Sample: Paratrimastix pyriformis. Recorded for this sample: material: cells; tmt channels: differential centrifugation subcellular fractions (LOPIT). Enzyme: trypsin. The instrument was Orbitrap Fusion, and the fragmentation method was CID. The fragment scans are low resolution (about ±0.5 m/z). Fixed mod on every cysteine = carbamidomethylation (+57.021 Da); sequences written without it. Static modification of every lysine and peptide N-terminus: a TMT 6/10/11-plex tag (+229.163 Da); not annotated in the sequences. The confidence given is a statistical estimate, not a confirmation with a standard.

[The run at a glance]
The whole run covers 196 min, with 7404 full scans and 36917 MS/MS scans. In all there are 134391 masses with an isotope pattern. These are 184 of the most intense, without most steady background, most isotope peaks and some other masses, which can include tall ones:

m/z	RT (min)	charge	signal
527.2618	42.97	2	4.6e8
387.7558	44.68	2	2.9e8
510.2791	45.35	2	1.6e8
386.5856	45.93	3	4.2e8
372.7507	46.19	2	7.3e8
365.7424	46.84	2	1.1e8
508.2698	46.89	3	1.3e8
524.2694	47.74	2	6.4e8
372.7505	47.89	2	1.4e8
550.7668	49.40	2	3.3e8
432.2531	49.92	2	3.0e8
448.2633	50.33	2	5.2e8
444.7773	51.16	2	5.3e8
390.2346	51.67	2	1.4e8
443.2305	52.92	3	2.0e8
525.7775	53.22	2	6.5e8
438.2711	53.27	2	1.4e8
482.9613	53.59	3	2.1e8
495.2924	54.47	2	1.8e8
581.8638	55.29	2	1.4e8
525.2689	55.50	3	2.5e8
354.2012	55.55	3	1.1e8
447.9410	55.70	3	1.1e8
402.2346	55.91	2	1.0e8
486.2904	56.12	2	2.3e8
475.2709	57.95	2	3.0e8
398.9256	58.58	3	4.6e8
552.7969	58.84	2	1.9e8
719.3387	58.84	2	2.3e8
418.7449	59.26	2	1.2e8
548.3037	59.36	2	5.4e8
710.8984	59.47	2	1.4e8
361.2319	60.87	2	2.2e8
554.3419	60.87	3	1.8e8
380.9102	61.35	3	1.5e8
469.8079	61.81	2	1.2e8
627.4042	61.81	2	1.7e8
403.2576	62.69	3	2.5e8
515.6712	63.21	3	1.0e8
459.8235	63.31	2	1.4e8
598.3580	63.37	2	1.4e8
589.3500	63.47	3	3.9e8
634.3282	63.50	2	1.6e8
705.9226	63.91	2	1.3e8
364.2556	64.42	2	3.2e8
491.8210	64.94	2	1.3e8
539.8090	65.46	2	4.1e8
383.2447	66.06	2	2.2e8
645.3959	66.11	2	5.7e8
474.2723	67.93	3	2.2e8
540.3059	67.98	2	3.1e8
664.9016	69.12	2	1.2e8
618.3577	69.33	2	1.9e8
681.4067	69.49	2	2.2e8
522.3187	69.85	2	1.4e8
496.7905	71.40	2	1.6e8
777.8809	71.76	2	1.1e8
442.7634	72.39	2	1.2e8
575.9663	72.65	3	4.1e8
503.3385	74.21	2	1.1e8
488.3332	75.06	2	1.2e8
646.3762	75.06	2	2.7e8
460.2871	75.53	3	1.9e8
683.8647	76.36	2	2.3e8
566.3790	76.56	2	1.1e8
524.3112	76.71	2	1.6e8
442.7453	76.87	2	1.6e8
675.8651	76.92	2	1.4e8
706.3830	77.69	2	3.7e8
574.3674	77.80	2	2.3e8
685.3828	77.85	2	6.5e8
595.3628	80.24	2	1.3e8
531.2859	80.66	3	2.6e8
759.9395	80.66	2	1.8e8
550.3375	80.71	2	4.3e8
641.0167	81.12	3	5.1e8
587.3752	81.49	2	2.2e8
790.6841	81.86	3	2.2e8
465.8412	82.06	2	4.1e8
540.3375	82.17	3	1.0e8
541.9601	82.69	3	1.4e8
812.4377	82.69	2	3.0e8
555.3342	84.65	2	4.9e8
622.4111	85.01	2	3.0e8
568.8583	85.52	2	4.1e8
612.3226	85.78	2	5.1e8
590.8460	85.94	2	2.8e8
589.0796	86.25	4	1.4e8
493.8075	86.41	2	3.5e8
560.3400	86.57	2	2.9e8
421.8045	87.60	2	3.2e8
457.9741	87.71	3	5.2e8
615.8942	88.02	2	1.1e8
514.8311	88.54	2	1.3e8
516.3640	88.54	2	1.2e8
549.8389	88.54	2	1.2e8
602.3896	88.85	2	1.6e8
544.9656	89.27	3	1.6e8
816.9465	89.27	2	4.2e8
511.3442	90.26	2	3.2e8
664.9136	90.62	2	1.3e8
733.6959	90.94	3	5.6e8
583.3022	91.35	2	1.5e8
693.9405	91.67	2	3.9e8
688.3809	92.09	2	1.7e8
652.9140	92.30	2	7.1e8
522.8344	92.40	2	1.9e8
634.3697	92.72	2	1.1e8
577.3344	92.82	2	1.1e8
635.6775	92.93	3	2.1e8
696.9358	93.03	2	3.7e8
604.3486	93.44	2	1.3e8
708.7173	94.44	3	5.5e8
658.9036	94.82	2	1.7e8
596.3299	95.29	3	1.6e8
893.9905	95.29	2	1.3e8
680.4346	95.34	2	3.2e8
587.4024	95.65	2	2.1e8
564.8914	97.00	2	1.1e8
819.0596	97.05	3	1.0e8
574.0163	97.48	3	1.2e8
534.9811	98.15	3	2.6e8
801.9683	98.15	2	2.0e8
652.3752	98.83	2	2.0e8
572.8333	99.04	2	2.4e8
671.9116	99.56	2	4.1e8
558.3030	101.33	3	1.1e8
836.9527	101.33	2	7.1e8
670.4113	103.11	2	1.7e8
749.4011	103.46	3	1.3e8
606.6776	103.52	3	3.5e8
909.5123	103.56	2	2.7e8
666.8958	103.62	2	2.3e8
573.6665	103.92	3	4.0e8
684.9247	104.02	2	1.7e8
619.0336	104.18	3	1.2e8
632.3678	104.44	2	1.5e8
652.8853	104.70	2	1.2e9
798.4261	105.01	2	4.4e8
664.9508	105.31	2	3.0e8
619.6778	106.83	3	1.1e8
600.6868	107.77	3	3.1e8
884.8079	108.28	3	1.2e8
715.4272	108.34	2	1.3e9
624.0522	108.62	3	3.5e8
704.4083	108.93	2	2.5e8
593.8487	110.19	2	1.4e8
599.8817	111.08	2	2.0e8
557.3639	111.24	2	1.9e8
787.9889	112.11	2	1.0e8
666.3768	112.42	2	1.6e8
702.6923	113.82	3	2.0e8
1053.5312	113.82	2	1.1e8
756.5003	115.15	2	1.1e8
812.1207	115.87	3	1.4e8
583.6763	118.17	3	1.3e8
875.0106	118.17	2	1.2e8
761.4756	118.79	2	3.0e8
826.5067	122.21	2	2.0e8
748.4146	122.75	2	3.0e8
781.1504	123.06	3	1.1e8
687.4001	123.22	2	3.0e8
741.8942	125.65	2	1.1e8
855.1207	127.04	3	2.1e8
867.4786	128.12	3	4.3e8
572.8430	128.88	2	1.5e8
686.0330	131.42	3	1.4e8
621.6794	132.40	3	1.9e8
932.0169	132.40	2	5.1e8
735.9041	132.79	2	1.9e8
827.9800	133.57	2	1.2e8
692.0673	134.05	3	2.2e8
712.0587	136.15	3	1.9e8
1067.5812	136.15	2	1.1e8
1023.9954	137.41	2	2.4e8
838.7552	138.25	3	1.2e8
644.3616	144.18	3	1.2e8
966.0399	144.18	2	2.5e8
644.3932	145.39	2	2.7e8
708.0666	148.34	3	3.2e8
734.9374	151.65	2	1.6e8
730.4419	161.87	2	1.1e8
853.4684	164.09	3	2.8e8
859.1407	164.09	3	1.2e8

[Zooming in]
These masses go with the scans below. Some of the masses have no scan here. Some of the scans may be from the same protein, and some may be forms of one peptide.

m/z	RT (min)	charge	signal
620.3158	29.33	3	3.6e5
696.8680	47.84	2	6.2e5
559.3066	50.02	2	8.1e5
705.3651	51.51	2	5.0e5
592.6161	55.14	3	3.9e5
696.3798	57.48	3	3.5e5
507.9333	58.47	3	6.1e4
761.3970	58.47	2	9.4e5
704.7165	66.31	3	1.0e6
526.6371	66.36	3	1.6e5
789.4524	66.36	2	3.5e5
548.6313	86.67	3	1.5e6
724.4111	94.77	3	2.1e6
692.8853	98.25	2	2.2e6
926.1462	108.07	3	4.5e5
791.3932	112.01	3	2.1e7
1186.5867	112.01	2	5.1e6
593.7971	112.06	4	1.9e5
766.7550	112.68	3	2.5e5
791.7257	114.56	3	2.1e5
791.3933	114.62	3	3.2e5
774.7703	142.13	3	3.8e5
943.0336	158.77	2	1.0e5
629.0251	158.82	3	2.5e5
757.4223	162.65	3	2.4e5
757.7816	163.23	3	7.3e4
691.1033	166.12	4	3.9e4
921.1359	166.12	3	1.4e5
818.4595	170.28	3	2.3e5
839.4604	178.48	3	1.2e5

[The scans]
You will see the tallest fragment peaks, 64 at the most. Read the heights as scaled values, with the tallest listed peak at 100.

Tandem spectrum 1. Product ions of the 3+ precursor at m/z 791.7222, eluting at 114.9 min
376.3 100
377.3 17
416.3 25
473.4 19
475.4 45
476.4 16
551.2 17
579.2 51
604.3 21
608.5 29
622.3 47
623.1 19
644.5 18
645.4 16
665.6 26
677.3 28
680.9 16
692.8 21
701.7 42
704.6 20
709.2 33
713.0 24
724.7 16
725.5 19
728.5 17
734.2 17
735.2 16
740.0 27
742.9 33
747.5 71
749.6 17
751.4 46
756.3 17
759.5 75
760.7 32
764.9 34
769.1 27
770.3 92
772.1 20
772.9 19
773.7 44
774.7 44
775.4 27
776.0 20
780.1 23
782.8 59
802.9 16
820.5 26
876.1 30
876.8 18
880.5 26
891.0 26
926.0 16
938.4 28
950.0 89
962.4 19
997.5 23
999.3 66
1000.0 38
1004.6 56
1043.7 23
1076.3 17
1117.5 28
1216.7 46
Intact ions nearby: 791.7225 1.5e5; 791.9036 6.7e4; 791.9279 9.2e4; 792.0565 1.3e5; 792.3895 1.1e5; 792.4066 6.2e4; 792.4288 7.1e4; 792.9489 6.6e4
Peaks accounted for:
y1+: 376.3
b15++: 950.0
b5+: 759.5
b12++: 747.5
b16++: 999.3
y3+: 622.3
y4+: 751.4
b10+: 1216.7
y2+: 475.4
b9+: 1117.5
y5+: 880.5
y10-H2O++: 713.0
y6+: 1043.7
b4+: 644.5
y1+ isotope: 377.3
y2+ isotope: 476.4
b13-H2O++: 802.9
Top candidate: EADVDGDGQ[+0.9840]VNYEEFVK, fairly high

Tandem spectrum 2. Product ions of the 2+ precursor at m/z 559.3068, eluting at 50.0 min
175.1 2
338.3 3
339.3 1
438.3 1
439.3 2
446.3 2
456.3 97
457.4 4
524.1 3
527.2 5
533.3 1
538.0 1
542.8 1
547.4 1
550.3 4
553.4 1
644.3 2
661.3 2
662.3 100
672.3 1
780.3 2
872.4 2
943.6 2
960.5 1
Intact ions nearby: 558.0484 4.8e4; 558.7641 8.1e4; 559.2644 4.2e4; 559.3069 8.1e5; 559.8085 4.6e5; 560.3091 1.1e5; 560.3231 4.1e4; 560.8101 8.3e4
Peaks accounted for:
b4+: 662.3
y4+: 456.3
precursor-H2O++: 550.3
y4+ isotope: 457.4
b7+: 943.6
b2+: 446.3
b6+: 872.4
y1+: 175.1
b4-H2O+: 644.3
Top candidate: SETDPIAR, high

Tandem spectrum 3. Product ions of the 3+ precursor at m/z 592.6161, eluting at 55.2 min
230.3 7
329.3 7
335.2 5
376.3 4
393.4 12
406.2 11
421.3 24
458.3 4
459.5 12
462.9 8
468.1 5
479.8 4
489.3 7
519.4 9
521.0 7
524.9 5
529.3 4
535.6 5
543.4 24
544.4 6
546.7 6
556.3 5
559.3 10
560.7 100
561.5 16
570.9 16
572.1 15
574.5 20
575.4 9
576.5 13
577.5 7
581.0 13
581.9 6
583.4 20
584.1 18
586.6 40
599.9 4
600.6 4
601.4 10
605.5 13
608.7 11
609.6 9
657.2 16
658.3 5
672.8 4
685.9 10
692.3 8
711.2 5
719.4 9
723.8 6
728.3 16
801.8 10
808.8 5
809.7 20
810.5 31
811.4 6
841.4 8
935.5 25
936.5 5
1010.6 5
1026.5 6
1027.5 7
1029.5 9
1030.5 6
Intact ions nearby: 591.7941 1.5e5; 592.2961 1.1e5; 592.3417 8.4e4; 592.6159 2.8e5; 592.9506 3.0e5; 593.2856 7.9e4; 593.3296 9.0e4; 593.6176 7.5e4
Peaks accounted for:
b8++: 560.7
b6+: 935.5
y4+: 543.4
y7++: 421.3
y6+: 728.3
y5+: 657.2
b3+: 605.5
b1+: 393.4
b6-H2O++: 459.5
y3+: 406.2
b12++: 801.8
b10++: 685.9
b4+: 719.4
y7+: 841.4
y12++: 692.3
y5++: 329.3
y4+ isotope: 544.4
b7++: 524.9
b6+ isotope: 936.5
y5+ isotope: 658.3
y2+: 335.2
y9++: 529.3
Top candidate: YPDNTDLANHACR, high

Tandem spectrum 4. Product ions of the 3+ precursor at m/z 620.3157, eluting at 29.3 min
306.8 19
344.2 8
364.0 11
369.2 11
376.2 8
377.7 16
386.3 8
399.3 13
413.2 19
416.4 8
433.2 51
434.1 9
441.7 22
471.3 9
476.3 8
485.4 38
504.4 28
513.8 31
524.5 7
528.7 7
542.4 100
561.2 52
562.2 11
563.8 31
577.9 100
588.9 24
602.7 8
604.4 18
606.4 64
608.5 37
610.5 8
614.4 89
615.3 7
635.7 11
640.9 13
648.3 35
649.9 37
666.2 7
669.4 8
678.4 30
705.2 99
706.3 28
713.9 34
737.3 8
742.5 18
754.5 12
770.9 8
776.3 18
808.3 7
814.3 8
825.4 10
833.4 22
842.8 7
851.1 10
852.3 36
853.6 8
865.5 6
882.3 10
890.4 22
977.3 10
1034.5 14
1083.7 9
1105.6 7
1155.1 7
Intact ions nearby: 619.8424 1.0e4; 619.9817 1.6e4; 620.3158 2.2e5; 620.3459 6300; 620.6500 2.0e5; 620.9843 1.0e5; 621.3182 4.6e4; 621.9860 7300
Peaks accounted for:
b11++: 577.9
b10++: 542.4
y9+: 705.2
precursor-H2O+++: 614.4
b12++: 606.4
y7+: 561.2
y5+: 433.2
b8++: 485.4
b13++: 649.9
y8+: 648.3
b15++: 713.9
b9++: 513.8
b14++: 678.4
y9+ isotope: 706.3
y16++: 588.9
b7++: 441.7
y12+: 890.4
y11+: 833.4
b3++: 306.8
b6++: 413.2
y10+: 776.3
b16++: 742.5
b5++: 377.7
y14+: 1034.5
b13-H2O++: 640.9
b5+: 754.5
y7+ isotope: 562.2
y13+: 977.3
b6+: 825.4
y5+ isotope: 434.1
b10+: 1083.7
y4+: 376.2
y19++ or b5-NH3+: 737.3
b17++: 770.9
b14-H2O++: 669.4
b18++: 814.3
b1+: 386.3
y15+: 1105.6
b19++: 842.8
b7-NH3+: 865.5
Top candidate: RPEAAAGSGGAGSGAGGSGR, high

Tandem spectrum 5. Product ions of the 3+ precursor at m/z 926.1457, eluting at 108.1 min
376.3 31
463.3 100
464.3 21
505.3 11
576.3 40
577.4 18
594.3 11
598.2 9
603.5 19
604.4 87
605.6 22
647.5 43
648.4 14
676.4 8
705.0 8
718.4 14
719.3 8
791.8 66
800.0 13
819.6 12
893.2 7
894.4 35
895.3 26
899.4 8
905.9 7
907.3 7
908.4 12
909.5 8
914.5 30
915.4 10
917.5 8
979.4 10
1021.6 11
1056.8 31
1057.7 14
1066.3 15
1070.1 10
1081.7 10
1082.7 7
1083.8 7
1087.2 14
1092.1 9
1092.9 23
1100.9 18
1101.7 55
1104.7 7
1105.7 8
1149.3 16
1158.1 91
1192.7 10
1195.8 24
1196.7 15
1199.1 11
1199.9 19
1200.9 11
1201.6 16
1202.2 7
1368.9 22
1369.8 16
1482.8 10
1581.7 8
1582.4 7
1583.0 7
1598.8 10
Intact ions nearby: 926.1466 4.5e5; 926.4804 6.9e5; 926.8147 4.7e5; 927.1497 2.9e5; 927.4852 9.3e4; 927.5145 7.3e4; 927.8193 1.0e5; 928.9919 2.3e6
Peaks accounted for:
y2+: 463.3
b4+: 604.4
b13++: 791.8
y4+: 647.5
y3+: 576.3
y14++: 894.4
b18-H2O++: 1056.8
y1+: 376.3
y9+: 1195.8
b11+: 1368.9
y2+ isotope: 464.3
b10++: 603.5
b19++: 1100.9
y3+ isotope: 577.4
b11+ isotope: 1369.8
y9+ isotope: 1196.7
y4+ isotope: 648.4
y18++: 1087.2
y5+: 718.4
y6+: 819.6
b3+: 505.3
b16++: 979.4
y8+: 1081.7
b12+: 1482.8
b19-H2O++: 1092.1
y11++: 705.0
y5+ isotope: 719.3
b13+: 1581.7
b15++: 905.9
b9+: 1104.7
y8+ isotope: 1082.7
Top candidate: AGFVPSTTNTYNVNDM[+15.9949]TAAISK, high

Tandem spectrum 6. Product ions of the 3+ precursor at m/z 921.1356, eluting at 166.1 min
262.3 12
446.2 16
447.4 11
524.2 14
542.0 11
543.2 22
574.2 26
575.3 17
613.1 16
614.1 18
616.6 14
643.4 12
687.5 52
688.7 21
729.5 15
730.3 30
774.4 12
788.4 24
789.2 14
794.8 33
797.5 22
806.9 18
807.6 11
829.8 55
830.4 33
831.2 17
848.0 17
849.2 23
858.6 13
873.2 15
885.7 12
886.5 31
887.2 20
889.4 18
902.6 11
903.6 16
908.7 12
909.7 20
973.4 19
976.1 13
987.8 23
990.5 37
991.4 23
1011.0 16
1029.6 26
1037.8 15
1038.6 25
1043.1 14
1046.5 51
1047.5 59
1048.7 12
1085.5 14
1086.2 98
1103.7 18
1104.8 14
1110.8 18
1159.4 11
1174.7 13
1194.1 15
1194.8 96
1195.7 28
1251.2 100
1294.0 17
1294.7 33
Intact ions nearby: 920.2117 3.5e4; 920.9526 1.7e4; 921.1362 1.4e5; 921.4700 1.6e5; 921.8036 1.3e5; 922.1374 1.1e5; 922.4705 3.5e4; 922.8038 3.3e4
Peaks accounted for:
b14++: 829.8
y6+: 687.5
b8+: 1046.5
y9+: 990.5
b13++: 794.8
b15++: 886.5
b12++: 730.3
y5+: 574.2
y7+: 788.4
y9+ isotope: 991.4
y9-NH3+: 973.4
y10+: 1103.7
b23++: 1294.0
y4+: 446.2
b21++: 1194.1
y19++ or b18++: 1037.8
y7+ isotope: 789.2
y10-H2O+ or b19-H2O++: 1085.5
y10+ isotope: 1104.8
y16++: 858.6
y11+: 1174.7
y12-H2O++: 643.4
Top candidate: AMLAACQAPDEAEALAMTLQAISR, fairly high

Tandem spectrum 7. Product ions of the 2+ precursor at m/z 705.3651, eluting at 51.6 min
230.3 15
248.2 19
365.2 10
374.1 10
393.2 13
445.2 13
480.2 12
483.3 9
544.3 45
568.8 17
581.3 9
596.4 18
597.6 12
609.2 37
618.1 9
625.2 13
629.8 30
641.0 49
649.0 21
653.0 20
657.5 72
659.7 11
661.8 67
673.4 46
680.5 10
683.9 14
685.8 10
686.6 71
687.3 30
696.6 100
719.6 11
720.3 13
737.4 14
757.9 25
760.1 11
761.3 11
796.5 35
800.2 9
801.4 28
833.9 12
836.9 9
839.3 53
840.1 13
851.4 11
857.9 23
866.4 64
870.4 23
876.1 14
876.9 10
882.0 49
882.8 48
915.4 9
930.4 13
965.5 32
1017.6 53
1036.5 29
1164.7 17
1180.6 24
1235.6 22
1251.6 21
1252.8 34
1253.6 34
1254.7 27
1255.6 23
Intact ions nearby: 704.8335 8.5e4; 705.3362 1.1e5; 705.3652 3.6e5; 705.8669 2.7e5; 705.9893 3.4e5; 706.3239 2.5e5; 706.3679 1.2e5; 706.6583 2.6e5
Peaks accounted for:
precursor-H2O++: 696.6
b5+: 866.4
y9+: 1017.6
y6+: 673.4
y5+: 544.3
b3+: 609.2
b6+: 965.5
b7+: 1036.5
y7+: 801.4
b9+: 1235.6
b8+: 1164.7
b4+: 737.4
b1+: 393.2
b4-NH3+: 720.3
y8+: 930.4
y4+: 445.2
b2+: 480.2
y3+: 374.1
a1+: 365.2
a3+: 581.3
Top candidate: YSEQEVAQAR, high

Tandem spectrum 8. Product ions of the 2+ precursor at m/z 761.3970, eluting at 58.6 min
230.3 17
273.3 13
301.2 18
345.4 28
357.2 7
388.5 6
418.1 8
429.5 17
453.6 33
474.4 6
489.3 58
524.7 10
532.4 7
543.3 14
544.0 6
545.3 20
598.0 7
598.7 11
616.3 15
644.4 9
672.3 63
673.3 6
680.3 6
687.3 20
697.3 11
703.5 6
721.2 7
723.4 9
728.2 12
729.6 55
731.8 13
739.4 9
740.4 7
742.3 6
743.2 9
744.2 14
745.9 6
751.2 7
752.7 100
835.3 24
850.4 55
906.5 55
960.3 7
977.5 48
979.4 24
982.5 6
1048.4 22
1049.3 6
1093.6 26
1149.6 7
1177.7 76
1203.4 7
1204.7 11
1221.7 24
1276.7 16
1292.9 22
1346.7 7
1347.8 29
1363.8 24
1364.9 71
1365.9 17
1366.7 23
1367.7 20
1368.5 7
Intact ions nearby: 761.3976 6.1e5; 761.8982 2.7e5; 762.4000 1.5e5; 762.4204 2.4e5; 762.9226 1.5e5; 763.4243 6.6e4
Peaks accounted for:
precursor-H2O++: 752.7
b9+: 1177.7
b4+: 672.3
y8+: 850.4
b6+: 906.5
b7+: 977.5
b11+: 1347.8
y3+: 345.4
y10+: 1093.6
b5+: 835.3
y9+: 979.4
y11+: 1221.7
b8+: 1048.4
y5+: 545.3
y7+: 687.3
b1+: 301.2
b2+: 429.5
b10+: 1276.7
y6+: 616.3
b3+: 543.3
a1+: 273.3
a4+: 644.4
b7-NH3+: 960.3
y11-H2O+: 1203.4
a9+: 1149.6
b8+ isotope: 1049.3
b4+ isotope: 673.3
y4+: 474.4
Top candidate: AQNEYAAAEVAR, high

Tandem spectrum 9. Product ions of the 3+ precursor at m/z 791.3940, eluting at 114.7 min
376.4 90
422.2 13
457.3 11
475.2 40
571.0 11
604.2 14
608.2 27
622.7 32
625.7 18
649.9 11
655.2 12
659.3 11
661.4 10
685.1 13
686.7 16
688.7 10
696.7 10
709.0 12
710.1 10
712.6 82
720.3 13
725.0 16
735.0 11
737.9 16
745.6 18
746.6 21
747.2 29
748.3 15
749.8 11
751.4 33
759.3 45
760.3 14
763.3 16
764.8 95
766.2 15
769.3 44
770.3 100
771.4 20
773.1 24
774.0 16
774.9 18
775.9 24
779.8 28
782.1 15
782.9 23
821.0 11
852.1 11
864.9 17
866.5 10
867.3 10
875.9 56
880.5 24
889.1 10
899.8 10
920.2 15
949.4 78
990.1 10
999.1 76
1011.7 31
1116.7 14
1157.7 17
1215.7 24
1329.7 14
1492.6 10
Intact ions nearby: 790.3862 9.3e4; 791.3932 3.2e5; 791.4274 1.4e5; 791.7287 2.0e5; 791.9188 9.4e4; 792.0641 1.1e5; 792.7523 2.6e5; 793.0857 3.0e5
Relative to scan 1, this peptide measures about 0.98 Da lighter. Shared peaks include scan 1's b5+, b12++, b16++, y1+, y2+, y3+, y4+ and y5+.
Peaks accounted for:
y1+: 376.4
b15++: 949.4
b16++: 999.1
b14++: 875.9
b5+: 759.3
y2+: 475.2
y4+: 751.4
y3+: 622.7
b12++: 747.2
b10++: 608.2
y5+: 880.5
b10+: 1215.7
y13++: 864.9
y7+: 1157.7
b12-H2O++: 737.9
b11+: 1329.7
b9+: 1116.7
b5+ isotope: 760.3
y2-H2O+: 457.3
b12+: 1492.6
b16-H2O++: 990.1
Top candidate: EADVDGDGQVNYEEFVK, high

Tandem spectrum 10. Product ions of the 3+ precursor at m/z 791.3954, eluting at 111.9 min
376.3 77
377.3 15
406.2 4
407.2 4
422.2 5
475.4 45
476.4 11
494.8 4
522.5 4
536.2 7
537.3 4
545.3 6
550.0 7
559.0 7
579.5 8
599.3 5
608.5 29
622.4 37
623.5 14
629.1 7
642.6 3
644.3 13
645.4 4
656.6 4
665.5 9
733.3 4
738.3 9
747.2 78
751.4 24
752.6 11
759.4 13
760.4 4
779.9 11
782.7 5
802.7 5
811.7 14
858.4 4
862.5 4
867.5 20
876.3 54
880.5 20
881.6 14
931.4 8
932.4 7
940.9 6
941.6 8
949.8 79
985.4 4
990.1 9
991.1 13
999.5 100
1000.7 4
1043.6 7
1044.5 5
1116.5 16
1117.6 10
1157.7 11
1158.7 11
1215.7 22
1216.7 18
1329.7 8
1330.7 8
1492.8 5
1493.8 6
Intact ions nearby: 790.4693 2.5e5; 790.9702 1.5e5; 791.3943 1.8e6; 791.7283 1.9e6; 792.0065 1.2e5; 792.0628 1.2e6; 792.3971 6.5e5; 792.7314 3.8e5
The same precursor as scan 9, but 3 min earlier. The peaks in common include that scan's b15++, b16++, y1+, y2+, y3+, y4+, y5+ and y7+.
Peaks accounted for:
b16++: 999.5
b15++: 949.8
b12++: 747.2
y1+: 376.3
b14++: 876.3
y2+: 475.4
y3+: 622.4
b10++: 608.5
y4+: 751.4
b10+: 1215.7
y5+: 880.5
b10+ isotope: 1216.7
b9+: 1116.5
y1+ isotope: 377.3
y5+ isotope: 881.6
y3+ isotope: 623.5
b13++: 811.7
b4+: 644.3
b5+: 759.4
y4+ isotope: 752.6
y7+: 1157.7
y2+ isotope: 476.4
b9+ isotope: 1117.6
b16-H2O++: 990.1
b11++: 665.5
y7++: 579.5
b7+: 931.4
b11+: 1329.7
y6+: 1043.6
y8++: 629.1
b9++: 559.0
b3+: 545.3
b12+ isotope: 1493.8
b12+: 1492.8
b10-H2O++: 599.3
y6+ isotope: 1044.5
b5+ isotope: 760.4
y6++: 522.5
b4+ isotope: 645.4
b8++: 494.8
y5-H2O+: 862.5
Top candidate: EADVDGDGQVNYEEFVK, high

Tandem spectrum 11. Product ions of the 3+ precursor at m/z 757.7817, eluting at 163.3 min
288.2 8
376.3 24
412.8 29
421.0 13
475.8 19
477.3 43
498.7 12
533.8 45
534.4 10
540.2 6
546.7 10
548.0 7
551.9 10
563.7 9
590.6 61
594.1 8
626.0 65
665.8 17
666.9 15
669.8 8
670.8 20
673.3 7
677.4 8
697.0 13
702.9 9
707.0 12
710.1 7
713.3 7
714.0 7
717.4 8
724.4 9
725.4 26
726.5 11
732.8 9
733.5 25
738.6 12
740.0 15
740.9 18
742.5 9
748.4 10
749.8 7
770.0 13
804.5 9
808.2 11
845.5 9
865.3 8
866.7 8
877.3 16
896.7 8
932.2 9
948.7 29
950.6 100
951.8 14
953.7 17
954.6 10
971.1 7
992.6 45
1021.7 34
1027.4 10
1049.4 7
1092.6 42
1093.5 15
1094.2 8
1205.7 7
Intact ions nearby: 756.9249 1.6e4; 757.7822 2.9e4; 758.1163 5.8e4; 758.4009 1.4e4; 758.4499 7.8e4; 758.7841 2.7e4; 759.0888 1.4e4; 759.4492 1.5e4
Peaks accounted for:
y8+: 950.6
b10++: 626.0
b9++: 590.6
b17++: 992.6
y10+: 1092.6
y9+: 1021.7
b5+: 725.4
y8++: 475.8
b7+: 953.7
y10+ isotope: 1093.5
b5+ isotope: 726.5
b7+ isotope: 954.6
y13++: 724.4
y2+: 288.2
b15++: 866.7
b18++: 1049.4
y11+: 1205.7
b12++: 710.1
y4+: 540.2
Top candidate: ALPTIVELIAAPALEHDLR, high

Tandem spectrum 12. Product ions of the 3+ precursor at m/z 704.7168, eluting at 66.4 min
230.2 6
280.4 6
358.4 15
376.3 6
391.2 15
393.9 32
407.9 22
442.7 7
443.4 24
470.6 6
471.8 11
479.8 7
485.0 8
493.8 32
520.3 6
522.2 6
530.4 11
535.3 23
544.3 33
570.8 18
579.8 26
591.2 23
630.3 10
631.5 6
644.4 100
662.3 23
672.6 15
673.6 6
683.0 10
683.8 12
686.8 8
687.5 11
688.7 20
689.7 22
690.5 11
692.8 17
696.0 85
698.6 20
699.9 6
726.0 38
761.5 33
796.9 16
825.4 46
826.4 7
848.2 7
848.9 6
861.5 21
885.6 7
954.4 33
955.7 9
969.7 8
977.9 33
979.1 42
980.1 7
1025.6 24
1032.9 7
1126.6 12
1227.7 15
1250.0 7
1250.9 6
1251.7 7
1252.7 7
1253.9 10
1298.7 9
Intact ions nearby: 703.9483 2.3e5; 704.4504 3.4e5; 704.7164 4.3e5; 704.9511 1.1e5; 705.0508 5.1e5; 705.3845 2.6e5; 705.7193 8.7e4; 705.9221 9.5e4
Peaks accounted for:
b9++: 644.4
y7+: 825.4
b10++: 726.0
b11++: 761.5
b7++: 544.3
y8+: 954.4
b6++: 493.8
b8++: 579.8
y9+: 1025.6
b5++: 443.4
y5+: 591.2
y6+: 662.3
b4++: 407.9
b13++: 861.5
b8-H2O++: 570.8
b12++: 796.9
b3++: 358.4
y11+: 1227.7
y3+: 391.2
y10+: 1126.6
a3+: 687.5
y12+: 1298.7
b15++: 969.7
b5+: 885.6
y7+ isotope: 826.4
y4+: 520.3
Top candidate: KAGVATTAEYAAESER, high

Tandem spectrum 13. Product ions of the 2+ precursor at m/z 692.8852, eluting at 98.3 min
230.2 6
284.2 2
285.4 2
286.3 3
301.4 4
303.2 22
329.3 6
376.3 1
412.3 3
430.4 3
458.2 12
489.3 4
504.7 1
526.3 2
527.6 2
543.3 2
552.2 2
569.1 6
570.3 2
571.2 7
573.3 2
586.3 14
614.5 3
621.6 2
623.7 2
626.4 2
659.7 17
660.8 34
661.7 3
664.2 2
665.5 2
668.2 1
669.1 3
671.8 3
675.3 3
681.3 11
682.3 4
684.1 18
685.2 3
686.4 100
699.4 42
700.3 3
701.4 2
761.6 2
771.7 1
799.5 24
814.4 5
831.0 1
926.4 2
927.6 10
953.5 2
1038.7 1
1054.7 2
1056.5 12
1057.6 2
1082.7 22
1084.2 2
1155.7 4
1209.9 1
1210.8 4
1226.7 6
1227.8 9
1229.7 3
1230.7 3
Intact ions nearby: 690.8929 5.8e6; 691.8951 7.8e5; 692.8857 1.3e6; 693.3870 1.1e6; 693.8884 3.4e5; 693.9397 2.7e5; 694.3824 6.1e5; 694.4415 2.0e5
Peaks accounted for:
b4+: 686.4
y6+: 699.4
b5+: 799.5
b8+: 1082.7
y2+: 303.2
precursor-H2O++: 684.1
y5+: 586.3
b2+: 458.2
y9+: 1056.5
y6-H2O+: 681.3
y8+: 927.6
b3+: 571.2
b1+: 329.3
y7+: 814.4
a1+: 301.4
y4+: 489.3
a2+: 430.4
y6+ isotope: 700.3
a3+: 543.3
b7+: 953.5
y9+ isotope: 1057.6
Top candidate: VEIDLPGEQR, high

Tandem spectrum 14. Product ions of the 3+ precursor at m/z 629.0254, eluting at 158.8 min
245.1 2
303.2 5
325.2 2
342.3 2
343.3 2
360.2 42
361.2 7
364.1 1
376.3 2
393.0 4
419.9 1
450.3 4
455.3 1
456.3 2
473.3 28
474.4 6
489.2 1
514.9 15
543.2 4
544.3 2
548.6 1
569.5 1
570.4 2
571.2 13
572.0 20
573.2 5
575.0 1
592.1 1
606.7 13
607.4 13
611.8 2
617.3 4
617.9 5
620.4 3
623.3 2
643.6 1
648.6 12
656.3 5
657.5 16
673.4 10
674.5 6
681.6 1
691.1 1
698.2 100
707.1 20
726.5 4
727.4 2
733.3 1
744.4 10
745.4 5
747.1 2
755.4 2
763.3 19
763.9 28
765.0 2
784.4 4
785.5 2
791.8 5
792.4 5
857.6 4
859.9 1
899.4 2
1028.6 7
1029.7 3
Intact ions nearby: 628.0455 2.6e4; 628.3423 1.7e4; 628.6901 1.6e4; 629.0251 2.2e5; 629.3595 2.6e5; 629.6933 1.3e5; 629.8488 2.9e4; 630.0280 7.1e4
Peaks accounted for:
b11-H2O++: 698.2
y3+: 360.2
y4+: 473.3
b11++: 707.1
b10++: 657.5
b7++: 514.9
b8++: 571.2
b10-H2O++: 648.6
y6+: 673.4
y7+: 744.4
y3+ isotope: 361.2
b7+: 1028.6
y4+ isotope: 474.4
y6+ isotope: 674.5
y2+: 303.2
y7+ isotope: 745.4
b5+: 784.4
y8+: 857.6
b7+ isotope: 1029.7
b5+ isotope: 785.5
b6+: 899.4
b1+: 343.3
Top candidate: IAELQDELATVLGQR, high

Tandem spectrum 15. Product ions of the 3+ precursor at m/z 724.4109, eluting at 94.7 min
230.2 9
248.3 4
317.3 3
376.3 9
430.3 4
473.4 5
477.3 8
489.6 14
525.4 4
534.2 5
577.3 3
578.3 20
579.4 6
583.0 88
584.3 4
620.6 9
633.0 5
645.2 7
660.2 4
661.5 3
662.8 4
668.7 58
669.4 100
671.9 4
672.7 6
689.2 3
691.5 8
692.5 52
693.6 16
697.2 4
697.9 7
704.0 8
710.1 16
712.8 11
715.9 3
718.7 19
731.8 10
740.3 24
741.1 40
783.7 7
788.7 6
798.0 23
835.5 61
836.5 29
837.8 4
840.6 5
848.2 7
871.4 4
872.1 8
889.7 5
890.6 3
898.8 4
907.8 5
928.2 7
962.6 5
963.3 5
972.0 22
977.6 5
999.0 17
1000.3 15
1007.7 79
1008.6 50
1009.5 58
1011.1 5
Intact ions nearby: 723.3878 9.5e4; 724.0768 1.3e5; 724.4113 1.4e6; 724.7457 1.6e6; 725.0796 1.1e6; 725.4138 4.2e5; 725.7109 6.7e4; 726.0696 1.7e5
Peaks accounted for:
b6++: 583.0
y8+: 1007.7
y6+: 835.5
b8++: 668.7
b4+: 692.5
y8+ isotope: 1008.6
y6+ isotope: 836.5
y3+: 578.3
precursor-H2O+++: 718.7
b4+ isotope: 693.6
y1+: 376.3
y4+: 691.5
y2+: 477.3
y13++: 928.2
b12++: 848.2
y3+ isotope: 579.4
b2+: 430.3
b3+: 577.3
b1+: 317.3
Top candidate: SLFDKDGDGSITTK, high

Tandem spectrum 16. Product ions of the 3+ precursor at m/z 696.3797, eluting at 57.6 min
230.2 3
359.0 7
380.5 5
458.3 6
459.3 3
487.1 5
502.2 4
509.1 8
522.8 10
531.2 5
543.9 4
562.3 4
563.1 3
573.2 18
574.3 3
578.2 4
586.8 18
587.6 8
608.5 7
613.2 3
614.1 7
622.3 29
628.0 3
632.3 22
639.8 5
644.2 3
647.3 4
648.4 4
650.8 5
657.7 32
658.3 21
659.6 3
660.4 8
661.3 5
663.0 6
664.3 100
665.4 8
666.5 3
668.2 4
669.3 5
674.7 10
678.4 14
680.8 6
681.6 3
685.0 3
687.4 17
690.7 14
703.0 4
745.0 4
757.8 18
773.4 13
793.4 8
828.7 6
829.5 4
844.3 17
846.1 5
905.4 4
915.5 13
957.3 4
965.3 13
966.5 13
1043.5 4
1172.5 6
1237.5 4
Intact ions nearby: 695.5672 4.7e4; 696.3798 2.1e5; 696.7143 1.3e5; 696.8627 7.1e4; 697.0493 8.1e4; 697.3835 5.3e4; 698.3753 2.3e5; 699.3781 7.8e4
Peaks accounted for:
b8++: 657.7
b7++: 622.3
y6+: 573.2
b10++: 757.8
y12++ or b6++: 586.8
y9+: 844.3
precursor-H2O+++: 690.7
y8+: 773.4
b4+ or y10+: 915.5
b5++ or y11++: 522.8
b11++: 793.4
y13++: 650.8
y5+: 502.2
y11+: 1043.5
b15++: 957.3
y6+ isotope: 574.3
Top candidate: KEAQEQAAAEAAAQGR, high

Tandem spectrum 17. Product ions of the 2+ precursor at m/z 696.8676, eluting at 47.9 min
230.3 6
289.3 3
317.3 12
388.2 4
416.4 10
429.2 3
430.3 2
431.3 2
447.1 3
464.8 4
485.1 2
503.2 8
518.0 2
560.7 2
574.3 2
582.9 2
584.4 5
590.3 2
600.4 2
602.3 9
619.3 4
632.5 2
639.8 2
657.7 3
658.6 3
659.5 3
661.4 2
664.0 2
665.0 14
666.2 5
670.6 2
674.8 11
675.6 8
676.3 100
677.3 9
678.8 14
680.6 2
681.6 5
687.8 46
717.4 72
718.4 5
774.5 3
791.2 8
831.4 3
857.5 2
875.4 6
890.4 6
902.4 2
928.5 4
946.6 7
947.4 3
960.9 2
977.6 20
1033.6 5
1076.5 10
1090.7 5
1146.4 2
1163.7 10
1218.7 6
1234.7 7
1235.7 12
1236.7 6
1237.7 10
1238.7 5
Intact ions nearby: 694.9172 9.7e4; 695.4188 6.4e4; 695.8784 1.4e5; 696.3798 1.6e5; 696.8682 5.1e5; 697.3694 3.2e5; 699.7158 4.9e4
Peaks accounted for:
y7+: 676.3
b5+: 717.4
precursor-H2O++: 687.8
y10+: 977.6
b1+: 317.3
b2+: 416.4
y11+: 1076.5
b4+: 602.3
y7+ isotope: 677.3
b3+: 503.2
b8+: 946.6
y9+: 890.4
b11+: 1218.7
b7+: 875.4
b9+: 1033.6
b4-H2O+: 584.4
b5+ isotope: 718.4
b10+: 1090.7
y6+: 619.3
a2+: 388.2
b8-H2O+: 928.5
b6+: 774.5
y4+: 447.1
a1+: 289.3
b8+ isotope: 947.4
y4-H2O+: 429.2
a4+: 574.3
b7-H2O+: 857.5
Top candidate: SVSVDGTASGQR, high

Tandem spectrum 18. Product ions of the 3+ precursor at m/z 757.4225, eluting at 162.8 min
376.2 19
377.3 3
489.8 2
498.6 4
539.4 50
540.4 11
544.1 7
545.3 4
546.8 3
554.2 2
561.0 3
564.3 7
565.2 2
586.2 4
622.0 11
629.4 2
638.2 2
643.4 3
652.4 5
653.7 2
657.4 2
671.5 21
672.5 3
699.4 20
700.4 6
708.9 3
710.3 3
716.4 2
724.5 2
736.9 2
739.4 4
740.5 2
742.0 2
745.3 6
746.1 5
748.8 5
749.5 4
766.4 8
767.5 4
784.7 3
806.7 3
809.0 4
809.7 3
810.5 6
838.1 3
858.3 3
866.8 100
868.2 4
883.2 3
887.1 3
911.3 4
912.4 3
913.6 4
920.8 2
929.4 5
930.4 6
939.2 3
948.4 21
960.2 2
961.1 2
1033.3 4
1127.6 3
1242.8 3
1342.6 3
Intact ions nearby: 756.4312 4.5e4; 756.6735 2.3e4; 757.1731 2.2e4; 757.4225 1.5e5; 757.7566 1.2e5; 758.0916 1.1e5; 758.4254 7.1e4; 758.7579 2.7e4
Peaks accounted for:
b13++: 866.8
y2+: 539.4
b10++: 671.5
b14++: 948.4
b4+: 699.4
y1+: 376.2
b9++: 622.0
y2+ isotope: 540.4
y4+: 766.4
b4+ isotope: 700.4
y3+: 652.4
y5+: 929.4
y4+ isotope: 767.5
y1+ isotope: 377.3
b9+: 1242.8
b8+: 1127.6
Top candidate: ENILPSLMDVYNLYK, high

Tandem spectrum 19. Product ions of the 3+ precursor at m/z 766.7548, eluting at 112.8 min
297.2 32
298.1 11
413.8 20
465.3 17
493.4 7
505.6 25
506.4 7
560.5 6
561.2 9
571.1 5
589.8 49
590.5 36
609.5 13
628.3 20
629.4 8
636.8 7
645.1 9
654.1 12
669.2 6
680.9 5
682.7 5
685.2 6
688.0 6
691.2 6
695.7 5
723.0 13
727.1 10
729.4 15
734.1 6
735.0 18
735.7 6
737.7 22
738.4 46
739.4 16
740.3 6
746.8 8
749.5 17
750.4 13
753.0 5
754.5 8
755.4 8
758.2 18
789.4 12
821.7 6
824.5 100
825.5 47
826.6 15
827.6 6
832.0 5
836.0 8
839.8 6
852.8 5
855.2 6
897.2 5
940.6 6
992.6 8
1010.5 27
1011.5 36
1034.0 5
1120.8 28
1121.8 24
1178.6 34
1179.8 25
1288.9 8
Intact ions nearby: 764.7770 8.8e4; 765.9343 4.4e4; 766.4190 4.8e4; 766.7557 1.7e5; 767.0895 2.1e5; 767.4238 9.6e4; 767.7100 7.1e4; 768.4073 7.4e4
Peaks accounted for:
b6+: 824.5
y12++: 589.8
b6+ isotope: 825.5
y15++: 738.4
y12+: 1178.6
y10+: 1010.5
y12+ isotope: 1179.8
y10++: 505.6
b4+: 628.3
y8++: 413.8
y7+: 729.4
b10++: 609.5
y13++: 654.1
b11++ or y13-H2O++: 645.1
b4+ isotope: 629.4
y17++: 836.0
b8+: 992.6
b19++: 1034.0
Top candidate: AMPVPVPAQPAPSPPGTLEGR, fairly high

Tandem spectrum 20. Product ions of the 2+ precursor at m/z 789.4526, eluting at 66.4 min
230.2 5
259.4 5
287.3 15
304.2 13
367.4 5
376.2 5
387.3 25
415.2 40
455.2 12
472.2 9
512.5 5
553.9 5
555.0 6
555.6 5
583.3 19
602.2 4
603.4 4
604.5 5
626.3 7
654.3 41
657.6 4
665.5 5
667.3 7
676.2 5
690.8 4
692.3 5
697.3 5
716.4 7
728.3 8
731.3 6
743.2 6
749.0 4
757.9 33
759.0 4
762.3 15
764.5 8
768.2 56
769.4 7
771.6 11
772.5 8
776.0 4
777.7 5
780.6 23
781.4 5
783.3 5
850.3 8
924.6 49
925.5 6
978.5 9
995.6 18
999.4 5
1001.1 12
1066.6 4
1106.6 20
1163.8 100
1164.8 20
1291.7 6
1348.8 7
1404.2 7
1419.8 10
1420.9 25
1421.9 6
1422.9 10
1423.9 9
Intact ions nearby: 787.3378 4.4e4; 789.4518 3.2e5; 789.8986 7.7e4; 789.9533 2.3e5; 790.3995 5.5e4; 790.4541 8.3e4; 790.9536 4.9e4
Peaks accounted for:
y11+: 1163.8
y8+: 924.6
b5+: 654.3
b2+: 415.2
a2+: 387.3
precursor-H2O++: 780.6
b9+: 1106.6
y11+ isotope: 1164.8
b4+: 583.3
y9+: 995.6
b1+: 287.3
y4-NH3+: 455.2
b8+: 978.5
y4+: 472.2
b7+: 850.3
y6+: 728.3
a5+: 626.3
y12+: 1291.7
y8+ isotope: 925.5
b3+: 512.5
y10+: 1066.6
Top candidate: GQPAAPVQQPSLR, high

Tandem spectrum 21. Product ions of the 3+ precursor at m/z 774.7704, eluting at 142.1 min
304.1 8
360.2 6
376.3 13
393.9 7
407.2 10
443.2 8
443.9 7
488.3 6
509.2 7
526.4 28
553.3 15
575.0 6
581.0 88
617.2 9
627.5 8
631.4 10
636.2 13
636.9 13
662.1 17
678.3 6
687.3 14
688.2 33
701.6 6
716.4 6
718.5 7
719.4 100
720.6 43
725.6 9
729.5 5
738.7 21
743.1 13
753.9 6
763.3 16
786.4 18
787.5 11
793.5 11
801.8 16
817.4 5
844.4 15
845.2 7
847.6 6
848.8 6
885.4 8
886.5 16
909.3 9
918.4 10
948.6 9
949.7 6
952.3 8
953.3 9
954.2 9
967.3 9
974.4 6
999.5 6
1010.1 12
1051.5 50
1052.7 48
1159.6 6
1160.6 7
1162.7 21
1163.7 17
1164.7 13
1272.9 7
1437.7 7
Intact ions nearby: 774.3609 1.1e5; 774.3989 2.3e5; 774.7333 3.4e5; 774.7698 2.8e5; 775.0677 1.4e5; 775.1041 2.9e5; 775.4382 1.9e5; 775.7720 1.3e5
Peaks accounted for:
y4+: 719.4
b7+: 1051.5
b10++: 688.2
b7++: 526.4
b11++: 738.7
y11++: 743.1
y9++: 636.2
y1+: 376.3
b12-H2O++: 793.5
b9++: 631.4
y6+: 948.6
b6+: 952.3
y9-H2O++: 627.5
b4+: 678.3
b8++: 575.0
y4++: 360.2
b15++: 974.4
y4-H2O+: 701.6
y6+ isotope: 949.7
y5+: 847.6
b11-H2O++: 729.5
Top candidate: AFETCNVPLLTQPFVK, high

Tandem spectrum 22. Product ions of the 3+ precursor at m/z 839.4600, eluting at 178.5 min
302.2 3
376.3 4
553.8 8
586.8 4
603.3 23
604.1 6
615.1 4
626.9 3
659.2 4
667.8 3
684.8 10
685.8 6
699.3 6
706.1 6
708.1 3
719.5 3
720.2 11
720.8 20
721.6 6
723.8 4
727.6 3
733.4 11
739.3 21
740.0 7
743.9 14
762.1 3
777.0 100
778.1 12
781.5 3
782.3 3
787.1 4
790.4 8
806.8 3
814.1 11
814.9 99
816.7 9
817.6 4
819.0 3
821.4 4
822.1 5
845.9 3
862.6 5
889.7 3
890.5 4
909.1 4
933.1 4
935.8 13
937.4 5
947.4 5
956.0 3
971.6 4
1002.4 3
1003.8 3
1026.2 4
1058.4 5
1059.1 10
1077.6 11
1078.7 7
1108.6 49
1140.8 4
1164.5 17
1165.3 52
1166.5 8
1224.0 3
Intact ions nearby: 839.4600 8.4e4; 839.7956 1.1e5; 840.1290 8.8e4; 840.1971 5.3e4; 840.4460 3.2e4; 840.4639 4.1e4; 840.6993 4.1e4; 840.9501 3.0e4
Peaks accounted for: -
Top candidate: unassigned

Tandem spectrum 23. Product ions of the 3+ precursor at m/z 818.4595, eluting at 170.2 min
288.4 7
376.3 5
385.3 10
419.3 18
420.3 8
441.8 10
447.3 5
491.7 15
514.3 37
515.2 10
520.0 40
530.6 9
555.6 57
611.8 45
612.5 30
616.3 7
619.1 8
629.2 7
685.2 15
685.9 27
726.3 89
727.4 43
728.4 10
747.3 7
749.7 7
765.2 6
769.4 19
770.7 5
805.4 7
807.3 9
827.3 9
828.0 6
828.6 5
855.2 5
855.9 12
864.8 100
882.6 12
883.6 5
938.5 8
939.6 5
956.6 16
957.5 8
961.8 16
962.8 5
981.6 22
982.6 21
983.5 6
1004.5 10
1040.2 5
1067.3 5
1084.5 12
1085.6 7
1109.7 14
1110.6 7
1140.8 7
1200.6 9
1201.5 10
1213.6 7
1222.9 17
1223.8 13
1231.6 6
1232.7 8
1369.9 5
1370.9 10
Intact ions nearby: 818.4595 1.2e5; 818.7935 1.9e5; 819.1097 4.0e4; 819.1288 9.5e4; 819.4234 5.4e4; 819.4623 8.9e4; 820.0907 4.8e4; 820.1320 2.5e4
Peaks accounted for:
b15++: 864.8
y6+: 726.3
b10++: 555.6
b11++: 611.8
y6+ isotope: 727.4
b9++: 520.0
y4+: 514.3
b12++: 685.9
b8+: 981.6
b6+: 769.4
b11+: 1222.9
y8+: 956.6
b10+: 1109.7
b11+ isotope: 1223.8
y9+: 1084.5
b7+: 882.6
y4+ isotope: 515.2
b7++: 441.8
b6++: 385.3
y7+: 827.3
y8+ isotope: 957.5
y10-H2O+: 1213.6
y5+: 629.2
b10+ isotope: 1110.6
y10++: 616.3
y9+ isotope: 1085.6
y10+: 1231.6
b7+ isotope: 883.6
b12+: 1369.9
Top candidate: ALGGLQLVGALFQETPDPELR, high

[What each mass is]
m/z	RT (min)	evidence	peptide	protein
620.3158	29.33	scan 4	RPEAAAGSGGAGSGAGGSGR	Uncharacterized protein (A0ABQ8UHR1)
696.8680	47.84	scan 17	SVSVDGTASGQR	Vacuolar protein 8 (A0ABQ8UQA5)
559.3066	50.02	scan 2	SETDPIAR	Vacuolar protein 8 (A0ABQ8UQA5)
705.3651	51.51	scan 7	YSEQEVAQAR	Vacuolar protein 8 (A0ABQ8UQA5)
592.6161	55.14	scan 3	YPDNTDLANHACR	Uncharacterized protein (A0ABQ8UHR1)
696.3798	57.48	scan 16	KEAQEQAAAEAAAQGR	Vacuolar protein 8 (A0ABQ8UQA5)
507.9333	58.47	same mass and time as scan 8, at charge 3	AQNEYAAAEVAR	Vacuolar protein 8 (A0ABQ8UQA5)
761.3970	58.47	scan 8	AQNEYAAAEVAR	Vacuolar protein 8 (A0ABQ8UQA5)
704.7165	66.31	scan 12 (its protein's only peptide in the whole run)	KAGVATTAEYAAESER	Pre-mRNA-splicing factor CWC26 (A0ABQ8UUZ6) (rests on one peptide)
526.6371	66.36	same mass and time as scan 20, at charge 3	GQPAAPVQQPSLR	Vacuolar protein 8 (A0ABQ8UQA5)
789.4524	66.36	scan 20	GQPAAPVQQPSLR	Vacuolar protein 8 (A0ABQ8UQA5)
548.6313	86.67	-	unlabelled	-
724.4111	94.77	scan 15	SLFDKDGDGSITTK	Calmodulin-related protein (A0ABQ8UM40)
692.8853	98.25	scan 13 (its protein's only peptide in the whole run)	VEIDLPGEQR	Uncharacterized protein (A0ABQ8UJE6) (rests on one peptide)
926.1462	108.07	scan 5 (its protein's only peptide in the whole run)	AGFVPSTTNTYNVNDM[+15.9949]TAAISK	RNase Bm2 (A0ABQ8U9M7) (rests on one peptide)
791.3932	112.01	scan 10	EADVDGDGQVNYEEFVK	Calmodulin-related protein (A0ABQ8UM40)
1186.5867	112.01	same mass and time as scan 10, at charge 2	EADVDGDGQVNYEEFVK	Calmodulin-related protein (A0ABQ8UM40)
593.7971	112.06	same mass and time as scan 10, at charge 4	EADVDGDGQVNYEEFVK	Calmodulin-related protein (A0ABQ8UM40)
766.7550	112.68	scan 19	AMPVPVPAQPAPSPPGTLEGR	Uncharacterized protein (A0ABQ8UWM3)
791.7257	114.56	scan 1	EADVDGDGQ[+0.9840]VNYEEFVK	Calmodulin-related protein (A0ABQ8UM40)
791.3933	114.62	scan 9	EADVDGDGQVNYEEFVK	Calmodulin-related protein (A0ABQ8UM40)
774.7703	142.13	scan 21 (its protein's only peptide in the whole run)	AFETCNVPLLTQPFVK	TRF2/HOY1 PH-like domain-containing protein (A0ABQ8U761) (rests on one peptide)
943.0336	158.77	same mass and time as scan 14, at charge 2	IAELQDELATVLGQR	Vacuolar protein 8 (A0ABQ8UQA5)
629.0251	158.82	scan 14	IAELQDELATVLGQR	Vacuolar protein 8 (A0ABQ8UQA5)
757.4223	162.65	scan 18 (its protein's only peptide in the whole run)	ENILPSLMDVYNLYK	Uncharacterized protein (A0ABQ8UPM6) (rests on one peptide)
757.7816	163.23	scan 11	ALPTIVELIAAPALEHDLR	Vacuolar protein 8 (A0ABQ8UQA5)
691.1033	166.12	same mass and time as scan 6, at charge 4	AMLAACQAPDEAEALAMTLQAISR	Vacuolar protein 8 (A0ABQ8UQA5)
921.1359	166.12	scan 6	AMLAACQAPDEAEALAMTLQAISR	Vacuolar protein 8 (A0ABQ8UQA5)
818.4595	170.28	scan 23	ALGGLQLVGALFQETPDPELR	Vacuolar protein 8 (A0ABQ8UQA5)
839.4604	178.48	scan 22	unlabelled	-

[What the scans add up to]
- Scans 1, 9, 10 and 15: 2 peptides of Calmodulin-related protein (PAPYR_3630, A0ABQ8UM40). These scans cover residues 1407-1420 and 1517-1533 of its 1550 residues.
- Scans 2, 6, 7, 8, 11, 14, 16, 17, 20 and 23: 10 peptides of Vacuolar protein 8 (PAPYR_2405, A0ABQ8UQA5). These scans cover residues 1699-1714, 1736-1750, 2037-2046, 2677-2688, 2890-2901, 3274-3294, 3972-3979, 4048-4066, 4189-4201 and 4297-4320 of its 4394 residues.
- Scans 3 and 4: 2 peptides of Uncharacterized protein (PAPYR_5278, A0ABQ8UHR1). These scans cover residues 208-220 and 367-386 of its 634 residues.